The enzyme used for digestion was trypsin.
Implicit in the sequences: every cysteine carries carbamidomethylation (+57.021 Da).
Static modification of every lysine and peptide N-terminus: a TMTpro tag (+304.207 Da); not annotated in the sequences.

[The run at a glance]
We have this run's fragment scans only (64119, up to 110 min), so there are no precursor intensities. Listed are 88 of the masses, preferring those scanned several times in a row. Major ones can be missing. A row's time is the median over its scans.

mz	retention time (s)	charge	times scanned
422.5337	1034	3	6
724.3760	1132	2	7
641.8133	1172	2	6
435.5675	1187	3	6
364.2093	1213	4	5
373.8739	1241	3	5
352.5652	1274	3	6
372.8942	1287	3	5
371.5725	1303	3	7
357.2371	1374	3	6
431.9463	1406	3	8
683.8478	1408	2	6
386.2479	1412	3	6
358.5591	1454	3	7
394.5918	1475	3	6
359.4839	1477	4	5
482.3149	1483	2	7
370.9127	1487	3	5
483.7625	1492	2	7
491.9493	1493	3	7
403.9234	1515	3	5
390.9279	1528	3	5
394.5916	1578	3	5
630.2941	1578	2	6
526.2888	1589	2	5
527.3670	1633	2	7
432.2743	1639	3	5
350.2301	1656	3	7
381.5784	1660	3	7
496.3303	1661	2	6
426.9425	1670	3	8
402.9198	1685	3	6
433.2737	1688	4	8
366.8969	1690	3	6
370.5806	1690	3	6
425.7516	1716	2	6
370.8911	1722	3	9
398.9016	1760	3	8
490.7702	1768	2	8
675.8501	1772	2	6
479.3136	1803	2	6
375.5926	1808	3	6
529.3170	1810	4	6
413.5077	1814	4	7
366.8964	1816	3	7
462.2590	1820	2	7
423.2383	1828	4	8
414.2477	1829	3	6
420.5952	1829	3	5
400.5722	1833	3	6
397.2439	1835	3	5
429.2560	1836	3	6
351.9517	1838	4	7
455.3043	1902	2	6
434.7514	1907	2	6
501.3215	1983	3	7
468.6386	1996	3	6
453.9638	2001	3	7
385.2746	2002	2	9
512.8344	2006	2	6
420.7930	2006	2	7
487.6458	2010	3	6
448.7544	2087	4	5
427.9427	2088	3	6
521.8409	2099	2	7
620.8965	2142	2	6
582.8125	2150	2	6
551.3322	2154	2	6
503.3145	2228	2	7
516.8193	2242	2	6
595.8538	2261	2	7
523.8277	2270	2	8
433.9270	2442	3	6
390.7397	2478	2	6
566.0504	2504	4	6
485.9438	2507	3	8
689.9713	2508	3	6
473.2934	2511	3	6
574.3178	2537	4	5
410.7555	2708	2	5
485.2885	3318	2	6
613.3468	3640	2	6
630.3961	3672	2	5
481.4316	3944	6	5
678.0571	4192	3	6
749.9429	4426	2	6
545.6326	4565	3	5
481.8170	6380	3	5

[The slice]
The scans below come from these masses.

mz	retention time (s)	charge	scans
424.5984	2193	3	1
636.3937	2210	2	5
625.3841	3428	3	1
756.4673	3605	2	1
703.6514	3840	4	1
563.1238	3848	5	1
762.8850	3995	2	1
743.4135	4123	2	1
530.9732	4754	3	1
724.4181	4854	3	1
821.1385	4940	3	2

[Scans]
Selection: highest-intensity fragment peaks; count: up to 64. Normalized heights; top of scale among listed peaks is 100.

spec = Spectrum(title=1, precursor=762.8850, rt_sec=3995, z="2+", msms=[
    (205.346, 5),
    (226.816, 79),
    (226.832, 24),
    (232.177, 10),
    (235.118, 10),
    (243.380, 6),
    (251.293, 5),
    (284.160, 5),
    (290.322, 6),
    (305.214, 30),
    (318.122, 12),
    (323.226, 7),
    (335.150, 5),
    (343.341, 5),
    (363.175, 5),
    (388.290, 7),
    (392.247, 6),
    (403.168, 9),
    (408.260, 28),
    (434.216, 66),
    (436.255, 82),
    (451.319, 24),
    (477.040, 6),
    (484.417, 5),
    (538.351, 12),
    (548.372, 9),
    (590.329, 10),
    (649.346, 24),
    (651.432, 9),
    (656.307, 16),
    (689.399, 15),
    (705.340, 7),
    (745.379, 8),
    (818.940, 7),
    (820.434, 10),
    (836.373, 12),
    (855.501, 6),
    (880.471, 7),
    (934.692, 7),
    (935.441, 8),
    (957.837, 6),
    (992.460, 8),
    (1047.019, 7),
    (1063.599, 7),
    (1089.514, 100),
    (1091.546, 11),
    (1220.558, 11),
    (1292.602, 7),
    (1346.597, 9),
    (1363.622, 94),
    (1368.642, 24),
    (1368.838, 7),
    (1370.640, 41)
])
Candidate sequences:
  MPGVMGVDVCR, confident, 99%
Fragment annotation: y_2 at 335.150, y_3 at 434.216, y_6 at 705.340, y_7 at 836.373, y_8 at 935.441, y_9 at 992.460, y_10 at 1089.514, b_1 at 436.255, b_3 at 590.329, b_4 at 689.399, b_5 at 820.434, b_8 at 1091.546, y_2-NH3 at 318.122, a_1 at 408.260, whole tag at 305.214

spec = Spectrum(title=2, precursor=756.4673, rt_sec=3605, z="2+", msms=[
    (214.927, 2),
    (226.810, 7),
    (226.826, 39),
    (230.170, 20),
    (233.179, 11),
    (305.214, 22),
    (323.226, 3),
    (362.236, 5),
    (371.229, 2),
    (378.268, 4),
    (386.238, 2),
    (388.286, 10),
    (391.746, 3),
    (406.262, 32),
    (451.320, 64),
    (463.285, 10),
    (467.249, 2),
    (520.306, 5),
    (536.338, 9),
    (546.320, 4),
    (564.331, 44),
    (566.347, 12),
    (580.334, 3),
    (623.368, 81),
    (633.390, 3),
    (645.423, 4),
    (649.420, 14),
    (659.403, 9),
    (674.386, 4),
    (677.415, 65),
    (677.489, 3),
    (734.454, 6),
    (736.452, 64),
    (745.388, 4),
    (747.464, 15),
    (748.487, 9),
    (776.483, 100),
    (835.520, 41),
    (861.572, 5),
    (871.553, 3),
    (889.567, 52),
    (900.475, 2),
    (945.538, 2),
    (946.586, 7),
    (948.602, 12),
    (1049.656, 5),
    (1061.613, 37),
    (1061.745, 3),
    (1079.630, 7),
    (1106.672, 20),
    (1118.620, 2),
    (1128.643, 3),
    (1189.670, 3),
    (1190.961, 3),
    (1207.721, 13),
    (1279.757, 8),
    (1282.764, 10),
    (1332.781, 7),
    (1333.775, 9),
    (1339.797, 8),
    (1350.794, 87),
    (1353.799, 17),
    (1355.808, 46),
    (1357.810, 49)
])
Candidate sequences:
  TGTIVIGDK, confident, 99%
Fragment annotation: y_1 at 451.320, y_2 at 566.347, y_3 at 623.368, y_4 at 736.452, y_5 at 835.520, y_6 at 948.602, y_7 at 1049.656, y_8 at 1106.672, b_1 at 406.262, b_2 at 463.285, b_3 at 564.331, b_4 at 677.415, b_5 at 776.483, b_6 at 889.567, b_7 at 946.586, b_8 at 1061.613, b_3-H2O at 546.320, b_4-H2O at 659.403, b_6-H2O at 871.553, a_1 at 378.268, a_3 at 536.338, a_4 at 649.420, a_5 at 748.487, a_6 at 861.572, p-H2O^2 at 747.464, int GTIV at 371.229, whole tag at 305.214

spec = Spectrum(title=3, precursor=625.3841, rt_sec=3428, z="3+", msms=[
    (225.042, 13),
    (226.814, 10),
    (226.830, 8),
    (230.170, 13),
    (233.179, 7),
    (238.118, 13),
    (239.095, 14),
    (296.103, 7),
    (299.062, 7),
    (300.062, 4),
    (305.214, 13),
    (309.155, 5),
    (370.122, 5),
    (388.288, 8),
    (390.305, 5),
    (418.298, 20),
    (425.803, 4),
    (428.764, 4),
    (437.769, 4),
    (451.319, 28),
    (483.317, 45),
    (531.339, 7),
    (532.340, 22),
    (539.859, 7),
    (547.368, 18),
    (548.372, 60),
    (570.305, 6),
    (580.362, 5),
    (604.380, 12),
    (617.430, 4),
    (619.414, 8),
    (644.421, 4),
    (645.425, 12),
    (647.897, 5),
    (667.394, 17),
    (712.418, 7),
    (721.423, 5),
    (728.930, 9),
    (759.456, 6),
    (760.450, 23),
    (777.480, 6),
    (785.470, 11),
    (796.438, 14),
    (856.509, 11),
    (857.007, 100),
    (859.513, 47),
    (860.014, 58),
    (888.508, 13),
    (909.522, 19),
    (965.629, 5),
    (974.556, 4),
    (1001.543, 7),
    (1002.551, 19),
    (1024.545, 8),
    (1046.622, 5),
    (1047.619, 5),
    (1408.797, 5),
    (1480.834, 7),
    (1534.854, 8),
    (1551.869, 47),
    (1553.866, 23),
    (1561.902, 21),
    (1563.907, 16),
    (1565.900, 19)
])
Candidate sequences:
  LKDIESEK, confident, 99%
Fragment annotation: y_1 at 451.319, y_2 at 580.362, y_3 at 667.394, y_4 at 796.438, y_5 at 909.522, y_6 at 1024.545, y_7^2 at 728.930, b_1 at 418.298, b_2^2 at 425.803, b_3 at 965.629, b_3^2 at 483.317, b_4^2 at 539.859, b_5^2 at 604.380, b_6^2 at 647.897, b_7^2 at 712.418, a_1 at 390.305, whole tag at 305.214
Another precursor seems to contribute: LNIDQNPGTAPK, 3+, precursor 626.03. Ions: b_2 at 532.340, y_2 at 548.372, y_3 at 619.414, b_3 at 645.425, b_4 at 760.450, y_5 at 777.480, b_5 at 888.508, b_6 at 1002.551

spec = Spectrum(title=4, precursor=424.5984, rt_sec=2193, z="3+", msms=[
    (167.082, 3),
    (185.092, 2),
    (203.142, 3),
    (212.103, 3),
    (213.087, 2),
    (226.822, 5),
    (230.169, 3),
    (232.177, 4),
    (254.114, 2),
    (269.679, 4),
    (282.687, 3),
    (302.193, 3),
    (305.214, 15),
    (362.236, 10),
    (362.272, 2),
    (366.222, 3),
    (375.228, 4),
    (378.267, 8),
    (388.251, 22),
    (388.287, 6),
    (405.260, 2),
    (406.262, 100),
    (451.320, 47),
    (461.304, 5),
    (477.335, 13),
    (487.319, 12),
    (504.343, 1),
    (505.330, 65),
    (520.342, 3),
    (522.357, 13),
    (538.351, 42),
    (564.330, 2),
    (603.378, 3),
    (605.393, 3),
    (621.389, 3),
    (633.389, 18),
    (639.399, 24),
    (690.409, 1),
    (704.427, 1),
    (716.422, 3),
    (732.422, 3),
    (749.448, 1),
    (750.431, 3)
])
Candidate sequences:
  TVASASK, leaning, 80%
Fragment annotation: y_1 at 451.320, y_2 at 538.351, y_2^2 at 269.679, b_1 at 406.262, b_2 at 505.330, y_2-H2O at 520.342, y_5-H2O at 749.448, y_5-NH3 at 750.431, y_5-H2O^2 at 375.228, b_2-H2O at 487.319, b_5-H2O at 716.422, a_1 at 378.267, a_2 at 477.335, whole tag at 305.214

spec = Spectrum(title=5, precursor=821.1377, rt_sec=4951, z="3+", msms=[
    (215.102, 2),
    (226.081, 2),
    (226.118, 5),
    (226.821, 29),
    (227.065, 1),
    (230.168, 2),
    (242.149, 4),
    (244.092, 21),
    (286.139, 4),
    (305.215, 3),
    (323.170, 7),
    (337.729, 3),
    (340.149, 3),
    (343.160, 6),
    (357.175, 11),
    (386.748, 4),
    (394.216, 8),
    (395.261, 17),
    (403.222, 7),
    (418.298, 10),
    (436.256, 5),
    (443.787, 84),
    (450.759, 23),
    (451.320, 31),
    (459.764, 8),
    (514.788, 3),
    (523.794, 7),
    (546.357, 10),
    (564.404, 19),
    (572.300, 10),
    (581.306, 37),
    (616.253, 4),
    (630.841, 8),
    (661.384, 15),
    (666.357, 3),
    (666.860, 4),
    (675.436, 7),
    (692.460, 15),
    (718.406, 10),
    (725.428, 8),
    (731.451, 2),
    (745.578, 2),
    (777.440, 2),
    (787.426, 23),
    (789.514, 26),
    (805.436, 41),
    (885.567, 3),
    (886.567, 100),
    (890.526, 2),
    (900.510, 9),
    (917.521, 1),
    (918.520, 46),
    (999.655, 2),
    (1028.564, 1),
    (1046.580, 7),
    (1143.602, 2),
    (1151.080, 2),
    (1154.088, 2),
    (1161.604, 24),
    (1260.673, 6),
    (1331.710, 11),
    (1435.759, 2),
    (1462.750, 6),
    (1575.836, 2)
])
Candidate sequences:
  LQDGSIQDVAMIPPQIK, confident, 99%
Fragment annotation: y_1 at 451.320, y_2 at 564.404, y_3 at 692.460, y_4 at 789.514, y_4^2 at 395.261, y_5 at 886.567, y_5^2 at 443.787, y_6 at 999.655, b_1 at 418.298, b_2 at 546.357, b_3 at 661.384, b_4 at 718.406, b_5 at 805.436, b_6 at 918.520, b_7 at 1046.580, b_8 at 1161.604, b_9 at 1260.673, b_10 at 1331.710, b_11 at 1462.750, b_12 at 1575.836, y_3-NH3 at 675.436, y_4-NH3^2 at 386.748, b_5-H2O at 787.426, b_6-H2O at 900.510, b_7-H2O at 1028.564, b_8-H2O at 1143.602, a_5 at 777.440, a_6 at 890.526, int DV at 215.102, int PQ at 226.118, int IQ at 242.149, int QD at 244.092, int DVA at 286.139, int PPQ at 323.170, int QDV at 343.160, int IQD at 357.175, int IPPQ at 436.256, whole tag at 305.215

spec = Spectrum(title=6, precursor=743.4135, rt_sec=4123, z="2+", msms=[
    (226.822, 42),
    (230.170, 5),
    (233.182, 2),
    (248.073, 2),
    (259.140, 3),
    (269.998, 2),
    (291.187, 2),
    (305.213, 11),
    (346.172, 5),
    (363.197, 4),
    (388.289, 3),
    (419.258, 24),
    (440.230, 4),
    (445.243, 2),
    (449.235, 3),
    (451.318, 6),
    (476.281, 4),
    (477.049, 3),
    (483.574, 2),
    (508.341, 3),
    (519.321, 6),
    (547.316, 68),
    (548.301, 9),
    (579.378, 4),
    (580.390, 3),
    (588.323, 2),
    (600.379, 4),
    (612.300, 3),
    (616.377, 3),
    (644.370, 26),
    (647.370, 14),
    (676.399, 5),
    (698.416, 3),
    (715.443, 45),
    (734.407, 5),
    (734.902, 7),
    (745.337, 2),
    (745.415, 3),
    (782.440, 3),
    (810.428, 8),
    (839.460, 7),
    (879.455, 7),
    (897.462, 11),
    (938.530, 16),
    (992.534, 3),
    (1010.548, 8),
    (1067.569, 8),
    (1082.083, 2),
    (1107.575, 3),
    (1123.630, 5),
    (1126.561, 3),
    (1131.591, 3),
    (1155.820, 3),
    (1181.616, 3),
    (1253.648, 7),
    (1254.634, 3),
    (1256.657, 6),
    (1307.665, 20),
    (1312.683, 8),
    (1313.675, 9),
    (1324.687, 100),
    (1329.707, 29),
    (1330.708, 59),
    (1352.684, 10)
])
Candidate sequences:
  NEVYSLISTR, confident, 99%
Fragment annotation: y_3 at 363.197, y_4 at 476.281, y_6 at 676.399, y_7 at 839.460, y_8 at 938.530, y_9 at 1067.569, b_1 at 419.258, b_2 at 548.301, b_3 at 647.370, b_4 at 810.428, b_5 at 897.462, b_6 at 1010.548, b_7 at 1123.630, y_2-NH3 at 259.140, y_3-NH3 at 346.172, b_5-H2O at 879.455, b_6-H2O at 992.534, a_4 at 782.440, p-H2O^2 at 734.407, p-NH3^2 at 734.902, whole tag at 305.213

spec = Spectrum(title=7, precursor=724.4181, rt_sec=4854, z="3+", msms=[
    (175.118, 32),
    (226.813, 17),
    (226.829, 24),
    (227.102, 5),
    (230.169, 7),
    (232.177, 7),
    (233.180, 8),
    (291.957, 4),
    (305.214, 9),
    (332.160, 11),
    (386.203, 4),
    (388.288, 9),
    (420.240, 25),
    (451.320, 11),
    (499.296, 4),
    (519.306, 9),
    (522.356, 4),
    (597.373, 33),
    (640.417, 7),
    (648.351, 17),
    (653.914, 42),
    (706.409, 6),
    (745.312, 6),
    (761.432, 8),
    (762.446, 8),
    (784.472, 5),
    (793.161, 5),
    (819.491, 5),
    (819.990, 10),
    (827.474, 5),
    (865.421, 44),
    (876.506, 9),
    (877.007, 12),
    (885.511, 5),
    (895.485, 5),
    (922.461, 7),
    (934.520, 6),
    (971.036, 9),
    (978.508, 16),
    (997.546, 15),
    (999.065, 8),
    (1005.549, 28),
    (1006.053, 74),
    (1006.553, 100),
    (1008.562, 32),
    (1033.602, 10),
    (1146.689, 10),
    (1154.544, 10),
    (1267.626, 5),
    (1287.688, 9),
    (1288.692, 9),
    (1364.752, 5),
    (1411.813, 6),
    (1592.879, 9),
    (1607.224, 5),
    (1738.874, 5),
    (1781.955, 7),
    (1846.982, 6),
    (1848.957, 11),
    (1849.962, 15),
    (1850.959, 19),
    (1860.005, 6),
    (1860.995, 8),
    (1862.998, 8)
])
Candidate sequences:
  DVEIKIPYAMIDR, confident, 99%
Fragment annotation: y_1 at 175.118, y_7 at 865.421, y_8 at 978.508, y_10^2 at 762.446, y_12^2 at 876.506, b_1 at 420.240, b_2 at 519.306, b_3 at 648.351, b_4 at 761.432, b_5^2 at 597.373, b_6^2 at 653.914, b_9^2 at 819.491, b_12^2 at 999.065, y_3-NH3 at 386.203, int PYA at 332.160, whole tag at 305.214, y_12^2 13C at 877.007

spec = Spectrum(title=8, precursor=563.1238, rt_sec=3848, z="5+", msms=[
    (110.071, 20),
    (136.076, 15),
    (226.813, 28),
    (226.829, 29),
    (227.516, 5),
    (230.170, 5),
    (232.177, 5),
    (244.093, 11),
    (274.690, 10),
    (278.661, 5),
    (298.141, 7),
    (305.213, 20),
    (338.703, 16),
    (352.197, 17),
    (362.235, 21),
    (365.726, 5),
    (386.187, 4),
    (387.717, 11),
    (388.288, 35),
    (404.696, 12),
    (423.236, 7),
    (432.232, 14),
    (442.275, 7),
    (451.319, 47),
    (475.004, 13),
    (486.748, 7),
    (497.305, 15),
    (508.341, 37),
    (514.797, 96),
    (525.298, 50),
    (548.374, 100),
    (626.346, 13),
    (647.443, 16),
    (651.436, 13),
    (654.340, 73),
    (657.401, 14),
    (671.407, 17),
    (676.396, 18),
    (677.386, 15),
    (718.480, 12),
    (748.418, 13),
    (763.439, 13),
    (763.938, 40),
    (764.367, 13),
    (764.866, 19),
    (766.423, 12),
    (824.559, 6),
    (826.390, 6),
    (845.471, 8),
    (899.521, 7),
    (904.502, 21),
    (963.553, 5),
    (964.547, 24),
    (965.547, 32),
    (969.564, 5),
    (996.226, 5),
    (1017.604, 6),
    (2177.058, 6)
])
Candidate sequences:
  GYEPAEKDPITFHAVPK, confident, 99%
Fragment annotation: y_1 at 451.319, y_2 at 548.374, y_2^2 at 274.690, y_3 at 647.443, y_4 at 718.480, y_9^2 at 657.401, b_1 at 362.235, b_2 at 525.298, b_3 at 654.340, a_2 at 497.305, a_3 at 626.346, int EPA at 298.141, int AEKD at 748.418, int PAEKD at 845.471, immonium H at 110.071, immonium Y at 136.076, whole tag at 305.213

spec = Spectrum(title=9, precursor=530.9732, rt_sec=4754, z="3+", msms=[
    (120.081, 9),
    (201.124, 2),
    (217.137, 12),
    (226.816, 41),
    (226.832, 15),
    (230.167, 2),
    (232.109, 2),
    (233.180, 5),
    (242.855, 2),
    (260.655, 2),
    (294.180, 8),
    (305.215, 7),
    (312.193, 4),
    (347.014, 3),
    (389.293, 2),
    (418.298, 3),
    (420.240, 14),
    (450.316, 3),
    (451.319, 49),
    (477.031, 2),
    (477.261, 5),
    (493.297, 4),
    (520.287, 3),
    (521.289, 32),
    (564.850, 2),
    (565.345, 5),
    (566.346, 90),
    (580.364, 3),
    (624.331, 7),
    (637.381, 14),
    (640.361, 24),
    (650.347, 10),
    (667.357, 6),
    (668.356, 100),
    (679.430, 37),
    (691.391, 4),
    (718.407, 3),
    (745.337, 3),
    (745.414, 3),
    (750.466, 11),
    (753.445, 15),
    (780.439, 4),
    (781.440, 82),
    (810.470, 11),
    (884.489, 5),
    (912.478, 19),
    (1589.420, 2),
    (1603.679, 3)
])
Candidate sequences:
  DTFLMIDK, confident, 99%
Fragment annotation: y_1 at 451.319, y_2 at 566.346, y_3 at 679.430, y_4 at 810.470, b_1 at 420.240, b_2 at 521.289, b_3 at 668.356, b_4 at 781.440, b_5 at 912.478, b_3-H2O at 650.347, a_2 at 493.297, a_3 at 640.361, a_4 at 753.445, a_5 at 884.489, immonium F at 120.081, whole tag at 305.215

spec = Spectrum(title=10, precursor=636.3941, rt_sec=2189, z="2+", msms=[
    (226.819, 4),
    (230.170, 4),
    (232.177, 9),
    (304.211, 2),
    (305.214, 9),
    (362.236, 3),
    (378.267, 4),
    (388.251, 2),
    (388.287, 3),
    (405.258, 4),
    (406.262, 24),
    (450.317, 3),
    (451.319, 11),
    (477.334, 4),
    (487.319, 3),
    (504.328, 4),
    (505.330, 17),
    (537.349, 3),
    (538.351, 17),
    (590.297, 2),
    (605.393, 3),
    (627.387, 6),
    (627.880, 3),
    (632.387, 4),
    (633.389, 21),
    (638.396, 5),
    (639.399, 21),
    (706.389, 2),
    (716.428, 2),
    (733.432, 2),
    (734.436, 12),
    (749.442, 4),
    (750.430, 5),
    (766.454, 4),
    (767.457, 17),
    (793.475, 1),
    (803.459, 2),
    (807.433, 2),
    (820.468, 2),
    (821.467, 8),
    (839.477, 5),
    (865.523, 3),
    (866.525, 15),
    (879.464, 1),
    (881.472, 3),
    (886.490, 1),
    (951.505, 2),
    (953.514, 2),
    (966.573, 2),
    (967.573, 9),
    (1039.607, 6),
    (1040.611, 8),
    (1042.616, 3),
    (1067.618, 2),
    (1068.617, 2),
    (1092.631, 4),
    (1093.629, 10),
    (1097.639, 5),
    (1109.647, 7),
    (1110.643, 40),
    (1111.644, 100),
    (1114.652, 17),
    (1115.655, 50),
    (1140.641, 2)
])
Candidate sequences:
  TVASASK, fairly confident, 95%
Fragment annotation: y_1 at 451.319, y_2 at 538.351, y_5 at 767.457, y_6 at 866.525, b_1 at 406.262, b_2 at 505.330, b_5 at 734.436, b_6 at 821.467, y_5-H2O at 749.442, y_5-NH3 at 750.430, b_2-H2O at 487.319, b_5-H2O at 716.428, b_6-H2O at 803.459, a_1 at 378.267, a_2 at 477.334, a_6 at 793.475, p-H2O^2 at 627.387, p-NH3^2 at 627.880, whole tag at 305.214

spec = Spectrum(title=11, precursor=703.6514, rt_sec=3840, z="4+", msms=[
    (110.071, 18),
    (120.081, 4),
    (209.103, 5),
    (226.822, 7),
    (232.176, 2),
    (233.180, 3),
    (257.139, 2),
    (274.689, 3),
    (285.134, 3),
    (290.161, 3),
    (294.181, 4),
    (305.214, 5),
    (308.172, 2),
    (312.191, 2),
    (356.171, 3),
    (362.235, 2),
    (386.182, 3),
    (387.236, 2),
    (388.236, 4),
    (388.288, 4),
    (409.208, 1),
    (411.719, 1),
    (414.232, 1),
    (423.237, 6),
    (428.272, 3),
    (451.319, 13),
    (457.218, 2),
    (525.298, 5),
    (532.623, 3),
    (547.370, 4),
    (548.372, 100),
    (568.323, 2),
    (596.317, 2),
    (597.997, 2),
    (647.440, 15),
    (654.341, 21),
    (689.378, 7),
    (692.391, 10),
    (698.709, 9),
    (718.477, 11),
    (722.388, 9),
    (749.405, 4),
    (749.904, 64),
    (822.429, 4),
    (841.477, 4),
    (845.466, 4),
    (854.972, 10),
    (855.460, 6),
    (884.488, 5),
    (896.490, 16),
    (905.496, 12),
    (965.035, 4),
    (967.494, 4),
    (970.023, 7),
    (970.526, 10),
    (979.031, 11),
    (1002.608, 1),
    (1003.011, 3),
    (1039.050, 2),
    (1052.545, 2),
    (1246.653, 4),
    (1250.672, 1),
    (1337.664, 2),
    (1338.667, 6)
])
Same neutral mass as scan 8, at another charge and at about the same time. The peaks in common include that scan's b_1, b_2, b_3, y_1, y_2, y_2^2, y_3 and y_4.
Candidate sequences:
  GYEPAEKDPITFHAVPK, confident, 99%
Fragment annotation: y_1 at 451.319, y_2 at 548.372, y_2^2 at 274.689, y_3 at 647.440, y_4 at 718.477, y_5^2 at 428.272, y_6 at 1002.608, b_1 at 362.235, b_2 at 525.298, b_3 at 654.341, b_5 at 822.429, b_7^2 at 692.391, b_8^2 at 749.904, b_10^2 at 854.972, b_11^2 at 905.496, b_12^2 at 979.031, b_13^3 at 698.709, b_14^3 at 722.388, b_11-H2O^2 at 896.490, b_12-H2O^2 at 970.023, b_12-NH3^2 at 970.526, b_13-NH3^2 at 1039.050, int HA at 209.103, int FH-CO at 257.139, int FH at 285.134, int PIT-H2O at 294.181, int HAV at 308.172, int PIT at 312.191, int FHA at 356.171, int TFH at 386.182, int TFHA at 457.218, int PITFH at 596.317, int PAEKD at 845.466, immonium H at 110.071, immonium F at 120.081, whole tag at 305.214

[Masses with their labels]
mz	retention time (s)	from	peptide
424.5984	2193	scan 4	TVASASK (uncertain)
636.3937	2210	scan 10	TVASASK
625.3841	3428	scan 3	LKDIESEK
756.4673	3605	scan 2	TGTIVIGDK
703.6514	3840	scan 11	GYEPAEKDPITFHAVPK
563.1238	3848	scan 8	GYEPAEKDPITFHAVPK
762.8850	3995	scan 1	MPGVMGVDVCR
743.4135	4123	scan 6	NEVYSLISTR
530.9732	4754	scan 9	DTFLMIDK
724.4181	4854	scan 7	DVEIKIPYAMIDR
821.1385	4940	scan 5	LQDGSIQDVAMIPPQIK